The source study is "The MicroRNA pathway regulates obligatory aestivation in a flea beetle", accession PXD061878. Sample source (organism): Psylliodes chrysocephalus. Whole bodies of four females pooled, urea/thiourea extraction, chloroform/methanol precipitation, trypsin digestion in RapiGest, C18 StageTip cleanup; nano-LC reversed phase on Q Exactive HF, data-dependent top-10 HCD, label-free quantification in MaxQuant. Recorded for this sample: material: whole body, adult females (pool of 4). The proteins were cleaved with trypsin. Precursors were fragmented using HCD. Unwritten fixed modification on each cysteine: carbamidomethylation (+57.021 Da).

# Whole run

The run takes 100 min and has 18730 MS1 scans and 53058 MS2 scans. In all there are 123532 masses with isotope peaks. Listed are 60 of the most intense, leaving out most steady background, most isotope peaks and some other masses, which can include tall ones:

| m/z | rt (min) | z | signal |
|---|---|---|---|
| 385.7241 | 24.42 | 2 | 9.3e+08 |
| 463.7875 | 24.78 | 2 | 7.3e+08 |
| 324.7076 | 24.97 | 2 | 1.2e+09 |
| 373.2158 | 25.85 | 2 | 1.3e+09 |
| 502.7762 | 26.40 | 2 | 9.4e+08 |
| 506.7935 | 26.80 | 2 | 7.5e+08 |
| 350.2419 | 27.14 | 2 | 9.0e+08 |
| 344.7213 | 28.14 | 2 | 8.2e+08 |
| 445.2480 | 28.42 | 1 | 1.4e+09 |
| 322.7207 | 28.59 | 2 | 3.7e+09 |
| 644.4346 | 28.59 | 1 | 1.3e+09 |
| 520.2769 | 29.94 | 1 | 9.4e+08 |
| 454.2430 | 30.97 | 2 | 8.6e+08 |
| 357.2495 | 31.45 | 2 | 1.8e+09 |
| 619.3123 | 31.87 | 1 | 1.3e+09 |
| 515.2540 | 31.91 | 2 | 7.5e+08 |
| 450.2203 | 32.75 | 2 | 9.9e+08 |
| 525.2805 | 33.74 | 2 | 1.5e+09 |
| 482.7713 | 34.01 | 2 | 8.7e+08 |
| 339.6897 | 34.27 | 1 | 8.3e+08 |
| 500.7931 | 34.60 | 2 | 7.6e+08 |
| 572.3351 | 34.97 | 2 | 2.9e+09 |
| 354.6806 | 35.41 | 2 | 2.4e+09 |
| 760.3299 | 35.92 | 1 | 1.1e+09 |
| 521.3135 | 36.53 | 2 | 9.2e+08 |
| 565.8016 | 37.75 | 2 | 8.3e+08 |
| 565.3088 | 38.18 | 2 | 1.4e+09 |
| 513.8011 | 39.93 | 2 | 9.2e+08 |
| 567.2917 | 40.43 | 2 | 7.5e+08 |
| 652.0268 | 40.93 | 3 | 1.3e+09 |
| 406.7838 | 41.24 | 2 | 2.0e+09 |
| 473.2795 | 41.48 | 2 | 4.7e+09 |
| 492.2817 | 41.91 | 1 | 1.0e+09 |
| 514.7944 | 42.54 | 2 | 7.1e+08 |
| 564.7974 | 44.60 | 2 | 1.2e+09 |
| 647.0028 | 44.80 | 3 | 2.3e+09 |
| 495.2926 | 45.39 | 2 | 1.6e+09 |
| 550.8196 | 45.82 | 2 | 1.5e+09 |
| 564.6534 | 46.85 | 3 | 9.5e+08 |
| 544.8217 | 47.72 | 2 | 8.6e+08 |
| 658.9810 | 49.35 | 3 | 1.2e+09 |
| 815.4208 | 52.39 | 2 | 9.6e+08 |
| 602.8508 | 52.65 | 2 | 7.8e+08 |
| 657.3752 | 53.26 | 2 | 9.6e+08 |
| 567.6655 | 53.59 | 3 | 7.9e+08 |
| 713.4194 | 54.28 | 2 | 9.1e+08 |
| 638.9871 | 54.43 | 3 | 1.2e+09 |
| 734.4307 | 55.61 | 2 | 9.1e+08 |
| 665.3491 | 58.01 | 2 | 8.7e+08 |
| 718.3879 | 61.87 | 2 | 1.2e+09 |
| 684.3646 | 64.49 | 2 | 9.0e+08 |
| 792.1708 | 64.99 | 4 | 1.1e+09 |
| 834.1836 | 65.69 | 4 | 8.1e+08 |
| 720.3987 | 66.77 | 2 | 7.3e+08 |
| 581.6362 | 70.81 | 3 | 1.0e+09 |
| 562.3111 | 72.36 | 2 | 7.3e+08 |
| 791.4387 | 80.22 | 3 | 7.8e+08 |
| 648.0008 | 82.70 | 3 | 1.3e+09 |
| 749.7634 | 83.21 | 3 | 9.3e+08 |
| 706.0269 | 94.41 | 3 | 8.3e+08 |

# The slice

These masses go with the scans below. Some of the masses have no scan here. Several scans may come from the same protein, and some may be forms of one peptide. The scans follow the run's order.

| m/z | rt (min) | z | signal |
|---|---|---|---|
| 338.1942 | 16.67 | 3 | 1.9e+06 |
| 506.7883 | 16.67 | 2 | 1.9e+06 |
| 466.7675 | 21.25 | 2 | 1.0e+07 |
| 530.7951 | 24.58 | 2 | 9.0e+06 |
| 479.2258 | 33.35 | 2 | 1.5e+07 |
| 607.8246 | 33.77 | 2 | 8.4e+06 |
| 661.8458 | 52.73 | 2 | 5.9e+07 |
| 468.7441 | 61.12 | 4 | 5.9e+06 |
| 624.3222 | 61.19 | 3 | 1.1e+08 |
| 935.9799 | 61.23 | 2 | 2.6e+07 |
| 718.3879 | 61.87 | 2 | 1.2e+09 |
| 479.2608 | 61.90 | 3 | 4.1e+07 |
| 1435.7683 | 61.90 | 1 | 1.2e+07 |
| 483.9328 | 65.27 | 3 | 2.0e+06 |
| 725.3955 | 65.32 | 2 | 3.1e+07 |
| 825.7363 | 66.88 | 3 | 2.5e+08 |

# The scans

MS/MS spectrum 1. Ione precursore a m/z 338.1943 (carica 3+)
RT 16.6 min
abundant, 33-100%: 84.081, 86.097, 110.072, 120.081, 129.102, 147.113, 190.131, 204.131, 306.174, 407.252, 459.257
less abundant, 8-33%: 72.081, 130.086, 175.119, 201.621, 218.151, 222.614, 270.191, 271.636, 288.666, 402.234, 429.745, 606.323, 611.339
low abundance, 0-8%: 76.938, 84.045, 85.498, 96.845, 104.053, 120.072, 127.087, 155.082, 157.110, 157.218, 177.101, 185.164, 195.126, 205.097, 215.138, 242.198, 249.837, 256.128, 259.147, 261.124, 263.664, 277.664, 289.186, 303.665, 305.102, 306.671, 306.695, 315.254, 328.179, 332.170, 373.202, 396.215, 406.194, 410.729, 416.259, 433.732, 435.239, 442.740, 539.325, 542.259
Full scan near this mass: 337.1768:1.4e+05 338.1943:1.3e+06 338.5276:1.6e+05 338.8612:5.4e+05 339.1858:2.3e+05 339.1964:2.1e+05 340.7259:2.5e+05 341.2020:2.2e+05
Assignments: [(147.113, "y1"), (204.131, "y2"), (402.234, "y4"), (201.621, "y4²⁺"), (459.257, "y5"), (606.323, "y6"), (303.665, "y6²⁺"), (270.191, "b2"), (407.252, "b3"), (277.664, "b4²⁺"), (611.339, "b5"), (306.174, "b5²⁺"), (433.732, "b8²⁺"), (129.102, "y1-H2O"), (130.086, "y1-NH3"), (127.087, "b2-NH3²⁺"), (195.126, "b3-H2O²⁺"), (396.215, "b7-H2O²⁺"), (242.198, "a2"), (155.082, "internal-GP"), (177.101, "internal-FG-CO"), (205.097, "internal-FG"), (256.128, "internal-GPT"), (84.081, "K-NH3 immonium"), (86.097, "L/I immonium"), (110.072, "H immonium"), (120.081, "F immonium")]
Leading candidate: RIHFGPTGK
Certainty: almost certain, 99%

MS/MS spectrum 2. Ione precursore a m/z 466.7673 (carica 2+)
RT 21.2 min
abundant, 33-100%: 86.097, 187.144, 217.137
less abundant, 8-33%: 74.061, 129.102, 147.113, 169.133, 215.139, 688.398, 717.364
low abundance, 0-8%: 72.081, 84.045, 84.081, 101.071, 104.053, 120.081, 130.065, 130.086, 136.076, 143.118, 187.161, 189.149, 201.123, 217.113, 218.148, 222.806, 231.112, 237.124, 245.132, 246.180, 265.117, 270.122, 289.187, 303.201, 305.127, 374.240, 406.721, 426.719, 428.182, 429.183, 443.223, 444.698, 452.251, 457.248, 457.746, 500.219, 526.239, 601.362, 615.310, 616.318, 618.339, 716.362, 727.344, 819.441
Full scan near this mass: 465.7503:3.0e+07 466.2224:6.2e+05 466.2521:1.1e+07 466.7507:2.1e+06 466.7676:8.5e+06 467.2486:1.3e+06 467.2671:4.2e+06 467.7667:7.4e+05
Assignments: [(147.113, "y1"), (246.180, "y2"), (303.201, "y3"), (374.240, "y4"), (601.362, "y7"), (688.398, "y8"), (819.441, "y9"), (245.132, "b2"), (129.102, "y1-H2O"), (130.086, "y1-NH3"), (217.137, "a2"), (72.081, "V immonium"), (84.081, "K-NH3 immonium"), (86.097, "L/I immonium"), (104.053, "M immonium")]
Leading candidate: IMSGAVAGVK
Certainty: almost certain, 99%

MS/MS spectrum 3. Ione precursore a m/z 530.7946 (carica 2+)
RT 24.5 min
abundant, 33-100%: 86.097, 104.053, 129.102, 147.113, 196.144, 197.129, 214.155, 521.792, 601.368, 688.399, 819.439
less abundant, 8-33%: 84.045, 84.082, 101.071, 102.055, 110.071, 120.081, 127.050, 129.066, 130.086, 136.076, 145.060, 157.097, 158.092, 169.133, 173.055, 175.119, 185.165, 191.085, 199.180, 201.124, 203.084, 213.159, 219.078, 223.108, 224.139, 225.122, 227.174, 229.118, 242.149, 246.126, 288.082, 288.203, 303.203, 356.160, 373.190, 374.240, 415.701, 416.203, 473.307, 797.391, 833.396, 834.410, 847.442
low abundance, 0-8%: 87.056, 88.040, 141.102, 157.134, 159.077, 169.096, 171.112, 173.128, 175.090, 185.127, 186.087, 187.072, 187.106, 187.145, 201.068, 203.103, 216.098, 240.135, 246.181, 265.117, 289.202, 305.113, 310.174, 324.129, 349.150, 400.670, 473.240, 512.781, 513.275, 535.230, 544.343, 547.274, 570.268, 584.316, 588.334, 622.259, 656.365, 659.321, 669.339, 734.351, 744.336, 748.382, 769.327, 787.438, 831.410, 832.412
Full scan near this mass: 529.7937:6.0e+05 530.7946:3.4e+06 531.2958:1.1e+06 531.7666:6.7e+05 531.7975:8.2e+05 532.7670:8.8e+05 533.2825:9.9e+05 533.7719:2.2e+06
Relative to scan 2, this peptide measures about 128.05 Da heavier. Shared peaks include that scan's y1, y2, y3, y4, y7, y8 and y9. Moved by the same mass: that scan's b2 to 373.190 (b3 here).
Assignments: [(147.113, "y1"), (246.181, "y2"), (303.203, "y3"), (374.240, "y4"), (473.307, "y5"), (544.343, "y6"), (601.368, "y7"), (688.399, "y8"), (819.439, "y9"), (242.149, "b2"), (373.190, "b3"), (129.102, "y1-H2O"), (130.086, "y1-NH3"), (224.139, "b2-H2O"), (225.122, "b2-NH3"), (356.160, "b3-NH3"), (570.268, "b6-H2O"), (669.339, "b7-H2O"), (797.391, "b9-H2O"), (101.071, "a1"), (214.155, "a2"), (521.792, "prec-H2O²⁺"), (127.050, "internal-SG-H2O"), (129.066, "internal-GA"), (145.060, "internal-SG"), (157.097, "internal-GV"), (171.112, "internal-AV"), (191.085, "internal-MS-CO"), (201.068, "internal-MS-H2O"), (216.098, "internal-SGA"), (219.078, "internal-MS"), (84.045, "Q-NH3 immonium"), (84.082, "K-NH3 immonium"), (86.097, "L/I immonium"), (104.053, "M immonium")]
Leading candidate: QIMSGAVAGVK
Certainty: almost certain, 99%

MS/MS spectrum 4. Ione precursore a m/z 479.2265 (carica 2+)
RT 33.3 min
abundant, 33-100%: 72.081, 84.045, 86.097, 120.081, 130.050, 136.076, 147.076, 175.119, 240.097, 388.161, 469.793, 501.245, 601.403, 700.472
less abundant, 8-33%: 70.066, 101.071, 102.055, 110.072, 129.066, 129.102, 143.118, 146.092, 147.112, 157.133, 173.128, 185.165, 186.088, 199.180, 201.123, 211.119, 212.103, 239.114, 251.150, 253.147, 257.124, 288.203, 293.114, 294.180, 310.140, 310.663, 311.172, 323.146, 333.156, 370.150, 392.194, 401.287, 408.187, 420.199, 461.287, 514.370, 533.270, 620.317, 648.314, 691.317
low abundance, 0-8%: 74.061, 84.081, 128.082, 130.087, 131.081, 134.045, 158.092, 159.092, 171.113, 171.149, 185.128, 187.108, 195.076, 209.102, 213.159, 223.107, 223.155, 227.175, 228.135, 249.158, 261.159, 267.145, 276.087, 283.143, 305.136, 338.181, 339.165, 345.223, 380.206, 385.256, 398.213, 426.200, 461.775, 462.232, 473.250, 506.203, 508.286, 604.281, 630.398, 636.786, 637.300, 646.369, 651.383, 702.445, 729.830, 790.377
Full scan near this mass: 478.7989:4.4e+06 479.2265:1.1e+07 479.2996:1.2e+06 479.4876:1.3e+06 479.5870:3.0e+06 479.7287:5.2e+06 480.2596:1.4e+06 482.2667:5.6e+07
Assignments: [(147.076, "y1"), (310.140, "y2"), (388.161, "b3"), (501.245, "b4"), (648.314, "b5"), (129.066, "y1-H2O"), (130.050, "y1-NH3"), (293.114, "y2-NH3"), (370.150, "b3-H2O"), (223.107, "a2"), (473.250, "a4"), (620.317, "a5"), (84.045, "Q-NH3 immonium"), (86.097, "L/I immonium"), (101.071, "Q immonium"), (110.072, "H immonium"), (120.081, "F immonium"), (136.076, "Y immonium")]
Leading candidate: SYHIFYQ
Certainty: highly likely, 85%

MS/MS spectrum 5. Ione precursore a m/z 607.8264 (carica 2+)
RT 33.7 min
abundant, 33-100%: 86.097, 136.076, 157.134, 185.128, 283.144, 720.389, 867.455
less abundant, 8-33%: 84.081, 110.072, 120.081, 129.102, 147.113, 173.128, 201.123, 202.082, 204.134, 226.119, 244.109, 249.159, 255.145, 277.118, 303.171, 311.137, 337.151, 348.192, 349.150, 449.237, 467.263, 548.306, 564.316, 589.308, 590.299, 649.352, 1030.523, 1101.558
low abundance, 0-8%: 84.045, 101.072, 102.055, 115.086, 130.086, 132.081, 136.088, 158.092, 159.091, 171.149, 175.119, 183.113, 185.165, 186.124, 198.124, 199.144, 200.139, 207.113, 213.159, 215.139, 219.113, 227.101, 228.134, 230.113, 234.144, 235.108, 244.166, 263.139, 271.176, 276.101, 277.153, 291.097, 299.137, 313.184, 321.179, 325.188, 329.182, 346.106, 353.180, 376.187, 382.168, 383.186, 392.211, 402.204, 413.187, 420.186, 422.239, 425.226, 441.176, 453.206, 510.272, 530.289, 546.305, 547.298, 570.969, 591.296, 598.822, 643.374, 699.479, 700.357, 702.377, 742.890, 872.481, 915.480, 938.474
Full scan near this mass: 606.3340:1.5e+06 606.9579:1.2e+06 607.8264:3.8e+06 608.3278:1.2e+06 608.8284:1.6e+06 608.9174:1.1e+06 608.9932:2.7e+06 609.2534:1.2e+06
Assignments: [(147.113, "y1"), (234.144, "y2"), (321.179, "y3"), (392.211, "y4"), (449.237, "y5"), (548.306, "y6"), (649.352, "y7"), (720.389, "y8"), (867.455, "y9"), (1030.523, "y10"), (1101.558, "y11"), (185.128, "b2"), (348.192, "b3"), (129.102, "y1-H2O"), (130.086, "y1-NH3"), (303.171, "y3-H2O"), (530.289, "y6-H2O"), (702.377, "y8-H2O"), (425.226, "y9-H2O²⁺"), (157.134, "a2"), (598.822, "prec-H2O²⁺"), (173.128, "internal-TV-CO"), (183.113, "internal-TV-H2O"), (201.123, "internal-TV"), (207.113, "internal-AY-CO"), (219.113, "internal-FA"), (228.134, "internal-VGA"), (235.108, "internal-AY"), (283.144, "internal-YF-CO"), (311.137, "internal-YF"), (329.182, "internal-ATVG"), (84.081, "K-NH3 immonium"), (86.097, "L/I immonium"), (120.081, "F immonium"), (136.076, "Y immonium")]
Leading candidate: IAYFATVGASSK
Certainty: almost certain, 99%

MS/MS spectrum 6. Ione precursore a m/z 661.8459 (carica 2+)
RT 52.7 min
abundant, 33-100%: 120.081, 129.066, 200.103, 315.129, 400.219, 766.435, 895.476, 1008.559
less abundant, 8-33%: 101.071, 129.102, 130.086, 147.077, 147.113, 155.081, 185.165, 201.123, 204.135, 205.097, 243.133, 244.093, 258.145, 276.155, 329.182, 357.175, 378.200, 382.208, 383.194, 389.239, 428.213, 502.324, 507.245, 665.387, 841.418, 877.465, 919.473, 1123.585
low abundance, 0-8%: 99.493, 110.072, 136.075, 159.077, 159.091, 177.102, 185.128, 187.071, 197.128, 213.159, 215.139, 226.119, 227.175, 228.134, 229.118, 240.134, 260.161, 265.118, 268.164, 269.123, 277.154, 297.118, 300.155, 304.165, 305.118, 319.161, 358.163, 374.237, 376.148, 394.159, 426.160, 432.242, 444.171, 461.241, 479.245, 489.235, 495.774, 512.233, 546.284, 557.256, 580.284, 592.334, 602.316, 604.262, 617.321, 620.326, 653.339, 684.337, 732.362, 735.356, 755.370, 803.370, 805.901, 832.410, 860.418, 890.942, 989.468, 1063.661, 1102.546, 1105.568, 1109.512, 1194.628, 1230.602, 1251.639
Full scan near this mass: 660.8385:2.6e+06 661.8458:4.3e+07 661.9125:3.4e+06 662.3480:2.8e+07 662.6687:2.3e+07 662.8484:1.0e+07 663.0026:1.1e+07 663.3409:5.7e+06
Assignments: [(147.113, "y1"), (276.155, "y2"), (389.239, "y3"), (502.324, "y4"), (665.387, "y5"), (766.435, "y6"), (895.476, "y7"), (1008.559, "y8"), (1123.585, "y9"), (1194.628, "y10"), (1251.639, "y11"), (129.066, "b2"), (200.103, "b3"), (315.129, "b4"), (428.213, "b5"), (557.256, "b6"), (129.102, "y1-H2O"), (130.086, "y1-NH3"), (258.145, "y2-H2O"), (877.465, "y7-H2O"), (495.774, "y8-H2O²⁺"), (1105.568, "y9-H2O"), (617.321, "y11-H2O²⁺"), (297.118, "b4-H2O"), (101.071, "a2"), (400.219, "a5"), (159.077, "internal-AD-CO"), (187.071, "internal-AD"), (201.123, "internal-DI-CO"), (215.139, "internal-IE-CO"), (227.175, "internal-LL"), (229.118, "internal-DI"), (243.133, "internal-IE"), (244.093, "internal-GAD"), (265.118, "internal-TY"), (277.154, "internal-YL"), (300.155, "internal-ADI"), (357.175, "internal-GADI"), (358.163, "internal-DIE"), (376.148, "internal-ETY-H2O"), (378.200, "internal-TYL"), (394.159, "internal-ETY"), (507.245, "internal-IETY"), (136.075, "Y immonium")]
Leading candidate: AGADIETYLLEK
Certainty: almost certain, 99%

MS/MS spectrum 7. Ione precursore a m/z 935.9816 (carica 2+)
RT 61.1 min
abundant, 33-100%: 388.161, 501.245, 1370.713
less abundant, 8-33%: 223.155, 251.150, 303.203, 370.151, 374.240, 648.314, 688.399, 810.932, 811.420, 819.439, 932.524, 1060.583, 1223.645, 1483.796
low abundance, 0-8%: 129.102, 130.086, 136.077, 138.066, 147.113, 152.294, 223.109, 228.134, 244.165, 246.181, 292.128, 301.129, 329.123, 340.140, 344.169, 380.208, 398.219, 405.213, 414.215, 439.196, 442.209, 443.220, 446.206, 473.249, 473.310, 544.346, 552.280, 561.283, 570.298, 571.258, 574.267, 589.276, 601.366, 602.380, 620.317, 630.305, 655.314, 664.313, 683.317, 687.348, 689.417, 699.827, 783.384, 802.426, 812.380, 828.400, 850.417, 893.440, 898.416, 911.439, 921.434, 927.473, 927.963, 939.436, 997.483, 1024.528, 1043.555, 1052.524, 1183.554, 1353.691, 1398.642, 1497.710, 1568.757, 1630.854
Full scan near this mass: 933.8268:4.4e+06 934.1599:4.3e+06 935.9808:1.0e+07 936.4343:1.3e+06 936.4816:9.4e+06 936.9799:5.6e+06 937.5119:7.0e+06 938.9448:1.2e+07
Against scan 3, the neutral mass is about 810.37 Da heavier. Recurring here: scan 3's y2, y3, y4, y5, y6, y7, y8 and y9. Moved by the same mass: that scan's b2 to 1052.524 (b8 here), b3 to 1183.554 (b9 here).
Assignments: [(147.113, "y1"), (246.181, "y2"), (303.203, "y3"), (374.240, "y4"), (473.310, "y5"), (544.346, "y6"), (601.366, "y7"), (688.399, "y8"), (819.439, "y9"), (932.524, "y10"), (1060.583, "y11"), (1223.645, "y12"), (1370.713, "y13"), (1483.796, "y14"), (810.932, "y15²⁺"), (388.161, "b3"), (501.245, "b4"), (648.314, "b5"), (939.436, "b7"), (1052.524, "b8"), (1183.554, "b9"), (664.313, "b11²⁺"), (1398.642, "b12"), (699.827, "b12²⁺"), (1497.710, "b13"), (1568.757, "b14"), (129.102, "y1-H2O"), (130.086, "y1-NH3"), (1043.555, "y11-NH3"), (1353.691, "y13-NH3"), (370.151, "b3-H2O"), (630.305, "b5-H2O"), (223.109, "a2"), (473.249, "a4"), (620.317, "a5"), (911.439, "a7"), (1024.528, "a8"), (927.473, "prec-NH3²⁺"), (223.155, "internal-HI-CO"), (228.134, "internal-GAV"), (251.150, "internal-HI"), (292.128, "internal-YQ"), (301.129, "internal-YH"), (398.219, "internal-HIF"), (405.213, "internal-YQI"), (414.215, "internal-YHI"), (439.196, "internal-FYQ"), (552.280, "internal-IFYQ"), (561.283, "internal-YHIF"), (136.077, "Y immonium")]
Leading candidate: SYHIFYQIMSGAVAGVK
Certainty: almost certain, 99%

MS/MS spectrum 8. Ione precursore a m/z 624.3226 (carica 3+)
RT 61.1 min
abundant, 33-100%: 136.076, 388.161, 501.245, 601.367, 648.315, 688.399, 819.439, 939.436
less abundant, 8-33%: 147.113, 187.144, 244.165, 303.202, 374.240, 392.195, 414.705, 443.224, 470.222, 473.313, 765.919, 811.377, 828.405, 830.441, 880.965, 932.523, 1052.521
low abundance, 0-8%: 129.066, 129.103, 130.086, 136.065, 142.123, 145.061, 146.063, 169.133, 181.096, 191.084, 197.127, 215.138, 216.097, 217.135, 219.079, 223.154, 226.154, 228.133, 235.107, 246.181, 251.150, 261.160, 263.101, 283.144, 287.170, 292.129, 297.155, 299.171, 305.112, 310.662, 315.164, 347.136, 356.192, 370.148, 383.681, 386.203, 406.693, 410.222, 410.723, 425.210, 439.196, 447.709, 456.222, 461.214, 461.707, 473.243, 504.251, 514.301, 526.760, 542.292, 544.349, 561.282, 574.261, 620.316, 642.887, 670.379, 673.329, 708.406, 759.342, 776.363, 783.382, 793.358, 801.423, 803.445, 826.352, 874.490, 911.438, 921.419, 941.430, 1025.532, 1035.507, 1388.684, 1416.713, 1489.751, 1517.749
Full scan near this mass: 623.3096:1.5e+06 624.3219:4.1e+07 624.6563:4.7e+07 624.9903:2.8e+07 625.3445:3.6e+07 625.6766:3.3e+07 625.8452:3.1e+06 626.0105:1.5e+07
Same neutral mass as scan 7, in a different charge state and at about the same time. Shared peaks include that scan's y3, y4, y5, y6, y7, y8, y9 and y10.
Assignments: [(147.113, "y1"), (246.181, "y2"), (303.202, "y3"), (374.240, "y4"), (473.313, "y5"), (544.349, "y6"), (601.367, "y7"), (688.399, "y8"), (819.439, "y9"), (410.222, "y9²⁺"), (932.523, "y10"), (388.161, "b3"), (501.245, "b4"), (648.315, "b5"), (811.377, "b6"), (939.436, "b7"), (470.222, "b7²⁺"), (1052.521, "b8"), (526.760, "b8²⁺"), (129.103, "y1-H2O"), (130.086, "y1-NH3"), (801.423, "y9-H2O"), (370.148, "b3-H2O"), (921.419, "b7-H2O"), (461.214, "b7-H2O²⁺"), (461.707, "b7-NH3²⁺"), (776.363, "b14-NH3²⁺"), (620.316, "a5"), (783.382, "a6"), (911.438, "a7"), (129.066, "internal-GA"), (145.061, "internal-SG"), (191.084, "internal-MS-CO"), (216.097, "internal-SGA"), (219.079, "internal-MS"), (223.154, "internal-HI-CO"), (228.133, "internal-GAV"), (251.150, "internal-HI"), (261.160, "internal-IF"), (292.129, "internal-YQ"), (299.171, "internal-GAVA"), (315.164, "internal-SGAV"), (347.136, "internal-MSGA"), (439.196, "internal-FYQ"), (561.282, "internal-YHIF"), (136.076, "Y immonium")]
Leading candidate: SYHIFYQIMSGAVAGVK
Certainty: almost certain, 99%

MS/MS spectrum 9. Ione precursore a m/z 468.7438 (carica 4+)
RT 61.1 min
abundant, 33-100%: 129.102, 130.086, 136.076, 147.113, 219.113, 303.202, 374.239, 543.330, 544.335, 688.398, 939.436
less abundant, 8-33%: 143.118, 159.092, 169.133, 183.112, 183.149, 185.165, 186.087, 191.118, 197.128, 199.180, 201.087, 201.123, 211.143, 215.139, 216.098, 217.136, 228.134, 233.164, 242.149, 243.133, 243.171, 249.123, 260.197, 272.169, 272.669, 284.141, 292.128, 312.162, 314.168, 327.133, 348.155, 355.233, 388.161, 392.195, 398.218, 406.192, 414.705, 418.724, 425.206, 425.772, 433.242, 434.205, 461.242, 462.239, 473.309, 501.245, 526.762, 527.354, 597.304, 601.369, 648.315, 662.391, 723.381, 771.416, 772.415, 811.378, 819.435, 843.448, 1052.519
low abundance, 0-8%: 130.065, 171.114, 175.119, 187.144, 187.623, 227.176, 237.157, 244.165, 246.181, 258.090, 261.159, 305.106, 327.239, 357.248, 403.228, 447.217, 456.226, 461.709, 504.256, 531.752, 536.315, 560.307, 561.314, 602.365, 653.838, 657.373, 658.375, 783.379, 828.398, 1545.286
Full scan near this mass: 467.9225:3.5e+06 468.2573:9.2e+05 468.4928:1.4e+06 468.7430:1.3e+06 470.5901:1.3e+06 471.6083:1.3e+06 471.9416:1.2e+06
Assignments: [(147.113, "y1"), (246.181, "y2"), (303.202, "y3"), (374.239, "y4"), (187.623, "y4²⁺"), (473.309, "y5"), (237.157, "y5²⁺"), (601.369, "y7"), (688.398, "y8"), (819.435, "y9"), (388.161, "b3"), (501.245, "b4"), (648.315, "b5"), (811.378, "b6"), (406.192, "b6²⁺"), (939.436, "b7"), (1052.519, "b8"), (526.762, "b8²⁺"), (129.102, "y1-H2O"), (130.086, "y1-NH3"), (461.709, "b7-NH3²⁺"), (783.379, "a6"), (143.118, "internal-AV-CO"), (171.114, "internal-AV"), (216.098, "internal-SGA"), (228.134, "internal-GAV"), (233.164, "internal-IF-CO"), (242.149, "internal-QI"), (261.159, "internal-IF"), (292.128, "internal-YQ"), (398.218, "internal-HIF"), (136.076, "Y immonium")]
Leading candidate: SYHIFYQIMSGAVAGVK with an M+1 precursor
Certainty: almost certain, 99%

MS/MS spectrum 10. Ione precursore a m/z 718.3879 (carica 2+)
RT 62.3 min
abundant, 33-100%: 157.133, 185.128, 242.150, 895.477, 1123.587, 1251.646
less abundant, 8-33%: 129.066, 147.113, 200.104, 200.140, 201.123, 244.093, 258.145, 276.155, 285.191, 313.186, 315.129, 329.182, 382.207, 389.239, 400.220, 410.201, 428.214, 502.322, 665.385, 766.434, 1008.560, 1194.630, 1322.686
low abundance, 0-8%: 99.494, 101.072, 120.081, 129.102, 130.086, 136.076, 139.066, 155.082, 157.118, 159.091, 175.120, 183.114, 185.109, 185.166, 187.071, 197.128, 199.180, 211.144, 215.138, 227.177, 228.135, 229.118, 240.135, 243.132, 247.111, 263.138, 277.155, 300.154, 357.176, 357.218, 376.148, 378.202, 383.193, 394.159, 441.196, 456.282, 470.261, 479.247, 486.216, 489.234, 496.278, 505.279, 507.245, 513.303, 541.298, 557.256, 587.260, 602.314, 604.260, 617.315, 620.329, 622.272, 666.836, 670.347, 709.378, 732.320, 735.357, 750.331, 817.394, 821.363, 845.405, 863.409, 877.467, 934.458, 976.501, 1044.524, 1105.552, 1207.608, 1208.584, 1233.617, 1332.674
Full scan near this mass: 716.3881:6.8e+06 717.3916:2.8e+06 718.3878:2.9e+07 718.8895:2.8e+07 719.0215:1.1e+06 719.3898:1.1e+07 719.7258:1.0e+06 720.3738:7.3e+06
Against scan 6, the neutral mass is about 113.08 Da heavier. The peaks in common include that scan's y4, y5, y6, y7, y8, y9, y10 and y11. Moved by the same mass: that scan's b2 to 242.150 (b3 here), b3 to 313.186 (b4 here), b4 to 428.214 (b5 here), b5 to 541.298 (b6 here).
Assignments: [(147.113, "y1"), (276.155, "y2"), (389.239, "y3"), (502.322, "y4"), (665.385, "y5"), (766.434, "y6"), (895.477, "y7"), (1008.560, "y8"), (1123.587, "y9"), (1194.630, "y10"), (1251.646, "y11"), (1322.686, "y12"), (185.128, "b2"), (242.150, "b3"), (313.186, "b4"), (428.214, "b5"), (541.298, "b6"), (934.458, "b9"), (129.102, "y1-H2O"), (130.086, "y1-NH3"), (258.145, "y2-H2O"), (877.467, "y7-H2O"), (617.315, "y11-H2O²⁺"), (410.201, "b5-H2O"), (157.133, "a2"), (285.191, "a4"), (400.220, "a5"), (513.303, "a6"), (709.378, "prec-H2O²⁺"), (101.072, "internal-AG-CO"), (129.066, "internal-AG"), (187.071, "internal-AD"), (199.180, "internal-LL-CO"), (200.104, "internal-AGA"), (201.123, "internal-DI-CO"), (215.138, "internal-IE-CO"), (227.177, "internal-LL"), (229.118, "internal-DI"), (243.132, "internal-IE"), (244.093, "internal-GAD"), (277.155, "internal-YL"), (300.154, "internal-ADI"), (315.129, "internal-AGAD"), (357.176, "internal-GADI"), (376.148, "internal-ETY-H2O"), (378.202, "internal-TYL"), (394.159, "internal-ETY"), (507.245, "internal-IETY"), (136.076, "Y immonium")]
Leading candidate: LAGADIETYLLEK
Certainty: almost certain, 99%

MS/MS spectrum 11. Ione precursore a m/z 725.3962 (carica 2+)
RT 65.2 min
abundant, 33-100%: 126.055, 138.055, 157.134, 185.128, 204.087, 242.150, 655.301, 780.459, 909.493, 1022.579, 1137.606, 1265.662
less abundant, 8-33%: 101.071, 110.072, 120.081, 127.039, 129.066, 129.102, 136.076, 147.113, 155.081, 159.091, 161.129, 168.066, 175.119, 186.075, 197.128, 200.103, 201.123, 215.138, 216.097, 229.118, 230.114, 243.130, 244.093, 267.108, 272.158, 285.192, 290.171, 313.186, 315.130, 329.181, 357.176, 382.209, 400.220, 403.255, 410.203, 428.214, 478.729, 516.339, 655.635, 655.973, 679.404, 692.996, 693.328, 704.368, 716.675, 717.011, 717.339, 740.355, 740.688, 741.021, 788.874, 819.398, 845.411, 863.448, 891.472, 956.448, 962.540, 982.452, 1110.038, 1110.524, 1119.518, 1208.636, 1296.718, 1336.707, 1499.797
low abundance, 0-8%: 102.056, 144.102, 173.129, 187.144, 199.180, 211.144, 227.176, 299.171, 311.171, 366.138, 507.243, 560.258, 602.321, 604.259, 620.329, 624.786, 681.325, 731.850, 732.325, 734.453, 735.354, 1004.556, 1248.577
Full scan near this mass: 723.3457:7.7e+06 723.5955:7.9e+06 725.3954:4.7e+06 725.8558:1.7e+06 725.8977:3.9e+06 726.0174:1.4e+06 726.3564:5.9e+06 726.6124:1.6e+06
Relative to scan 10, this peptide measures about 14.02 Da heavier. Recurring here: that scan's b2, b3, b4, b5 and y1. Moved by the same mass: scan 10's y2 to 290.171, y3 to 403.255, y4 to 516.339, y5 to 679.404, y7 to 909.493.
Assignments: [(147.113, "y1"), (290.171, "y2"), (403.255, "y3"), (516.339, "y4"), (679.404, "y5"), (909.493, "y7"), (1022.579, "y8"), (1137.606, "y9"), (1208.636, "y10"), (1265.662, "y11"), (1336.707, "y12"), (185.128, "b2"), (242.150, "b3"), (313.186, "b4"), (428.214, "b5"), (129.102, "y1-H2O"), (272.158, "y2-H2O"), (410.203, "b5-H2O"), (157.134, "a2"), (285.192, "a4"), (400.220, "a5"), (200.103, "internal-AGA"), (244.093, "internal-GAD"), (315.130, "internal-AGAD"), (357.176, "internal-GADI"), (507.243, "internal-IETY"), (102.056, "E immonium"), (136.076, "Y immonium")]
Leading candidate: LAGADIETYLLE(+14.02)K
Certainty: highly likely, 85%
Lower-ranked matches: LAGADIETYLLEK(+14.02), less likely, 5%
Same sequence; the site is what is uncertain.

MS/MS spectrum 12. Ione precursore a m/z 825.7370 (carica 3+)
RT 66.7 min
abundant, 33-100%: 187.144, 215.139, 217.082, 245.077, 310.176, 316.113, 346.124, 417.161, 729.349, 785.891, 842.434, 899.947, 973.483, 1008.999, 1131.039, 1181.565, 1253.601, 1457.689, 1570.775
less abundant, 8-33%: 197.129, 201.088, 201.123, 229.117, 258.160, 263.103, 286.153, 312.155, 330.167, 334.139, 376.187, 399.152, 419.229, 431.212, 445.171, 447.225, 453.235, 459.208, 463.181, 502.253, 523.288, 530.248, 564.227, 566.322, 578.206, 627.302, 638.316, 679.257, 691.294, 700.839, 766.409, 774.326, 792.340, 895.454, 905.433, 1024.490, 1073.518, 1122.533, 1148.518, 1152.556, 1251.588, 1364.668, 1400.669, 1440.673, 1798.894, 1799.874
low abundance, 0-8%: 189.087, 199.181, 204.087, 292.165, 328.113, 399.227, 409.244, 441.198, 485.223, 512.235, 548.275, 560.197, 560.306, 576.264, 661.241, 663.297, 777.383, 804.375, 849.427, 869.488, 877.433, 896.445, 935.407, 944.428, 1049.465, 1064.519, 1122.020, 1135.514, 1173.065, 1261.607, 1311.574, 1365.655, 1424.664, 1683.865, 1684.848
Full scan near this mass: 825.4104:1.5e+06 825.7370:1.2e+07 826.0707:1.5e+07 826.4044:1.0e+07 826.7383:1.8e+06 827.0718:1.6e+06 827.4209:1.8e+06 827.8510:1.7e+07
Assignments: [(310.176, "y2"), (409.244, "y3"), (523.288, "y4"), (638.316, "y5"), (766.409, "y6"), (895.454, "y7"), (1024.490, "y8"), (1152.556, "y9"), (1253.601, "y10"), (627.302, "y10²⁺"), (1400.669, "y11"), (700.839, "y11²⁺"), (1457.689, "y12"), (729.349, "y12²⁺"), (1570.775, "y13"), (785.891, "y13²⁺"), (1683.865, "y14"), (842.434, "y14²⁺"), (1798.894, "y15"), (899.947, "y15²⁺"), (973.483, "y16²⁺"), (1008.999, "y17²⁺"), (1073.518, "y18²⁺"), (1131.039, "y19²⁺"), (1181.565, "y20²⁺"), (215.139, "b2"), (330.167, "b3"), (459.208, "b4"), (530.248, "b5"), (792.340, "b7"), (905.433, "b8"), (292.165, "y2-H2O"), (877.433, "y7-H2O"), (1440.673, "y12-NH3"), (777.383, "y13-NH3²⁺"), (1064.519, "y18-H2O²⁺"), (1122.020, "y19-H2O²⁺"), (1122.533, "y19-NH3²⁺"), (197.129, "b2-H2O"), (312.155, "b3-H2O"), (441.198, "b4-H2O"), (512.235, "b5-H2O"), (774.326, "b7-H2O"), (187.144, "a2"), (431.212, "a4"), (502.253, "a5"), (189.087, "internal-TD-CO"), (201.088, "internal-EA"), (201.123, "internal-DI-CO"), (217.082, "internal-TD"), (229.117, "internal-DI"), (245.077, "internal-DE"), (263.103, "internal-FD"), (316.113, "internal-DEA"), (328.113, "internal-TDE-H2O"), (334.139, "internal-AFD"), (346.124, "internal-TDE"), (376.187, "internal-FDI"), (399.227, "internal-DILG"), (417.161, "internal-TDEA"), (419.229, "internal-LGFT"), (447.225, "internal-AFDI"), (463.181, "internal-DEAF")]
Leading candidate: ITDEAFDILGFTQEEKDNVYK
Certainty: about even, 50%
Lower-ranked matches: LTDEAFDILGFTQEEKDNVYK, about even, 50%
The sequence fits with Ile and with Leu.

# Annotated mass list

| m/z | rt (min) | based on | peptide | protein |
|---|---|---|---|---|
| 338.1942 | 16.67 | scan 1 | RIHFGPTGK | Myosin heavy chain, muscle (A0A9P0CBR1) |
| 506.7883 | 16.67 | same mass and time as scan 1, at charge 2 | RIHFGPTGK | Myosin heavy chain, muscle (A0A9P0CBR1) |
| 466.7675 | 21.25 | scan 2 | IMSGAVAGVK | Myosin heavy chain, muscle (A0A9P0CBR1) |
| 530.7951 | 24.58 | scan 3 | QIMSGAVAGVK | Myosin heavy chain, muscle (A0A9P0CBR1) |
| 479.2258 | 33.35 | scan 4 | SYHIFYQ | Myosin heavy chain, muscle (A0A9P0CBR1) |
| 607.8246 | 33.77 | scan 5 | IAYFATVGASSK | Myosin heavy chain, muscle (A0A9P0CBR1) |
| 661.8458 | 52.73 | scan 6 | AGADIETYLLEK | Myosin heavy chain, muscle (A0A9P0CBR1) |
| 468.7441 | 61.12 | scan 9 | SYHIFYQIMSGAVAGVK with an M+1 precursor | Myosin heavy chain, muscle (A0A9P0CBR1) |
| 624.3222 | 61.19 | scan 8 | SYHIFYQIMSGAVAGVK | Myosin heavy chain, muscle (A0A9P0CBR1) |
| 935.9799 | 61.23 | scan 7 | SYHIFYQIMSGAVAGVK | Myosin heavy chain, muscle (A0A9P0CBR1) |
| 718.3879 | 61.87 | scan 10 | LAGADIETYLLEK | Myosin heavy chain, muscle (A0A9P0CBR1) |
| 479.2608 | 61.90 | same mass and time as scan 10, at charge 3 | LAGADIETYLLEK | Myosin heavy chain, muscle (A0A9P0CBR1) |
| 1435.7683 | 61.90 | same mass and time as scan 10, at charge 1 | LAGADIETYLLEK | Myosin heavy chain, muscle (A0A9P0CBR1) |
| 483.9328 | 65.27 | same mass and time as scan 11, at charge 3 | LAGADIETYLLE(+14.02)K (site uncertain) | Myosin heavy chain, muscle (A0A9P0CBR1) |
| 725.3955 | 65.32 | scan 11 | LAGADIETYLLE(+14.02)K (site uncertain) | Myosin heavy chain, muscle (A0A9P0CBR1) |
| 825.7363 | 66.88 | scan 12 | ITDEAFDILGFTQEEKDNVYK (I or L uncertain) | Myosin heavy chain, muscle (A0A9P0CBR1) |

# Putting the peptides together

- Scans 1, 2, 3, 4, 5, 6, 7, 8, 9, 10, 11 and 12: 9 peptides of Myosin heavy chain, muscle (PSYICH_LOCUS1747, A0A9P0CBR1). These scans cover residues 194-205, 248-269, 281-297 and 330-350 of its 1962 residues.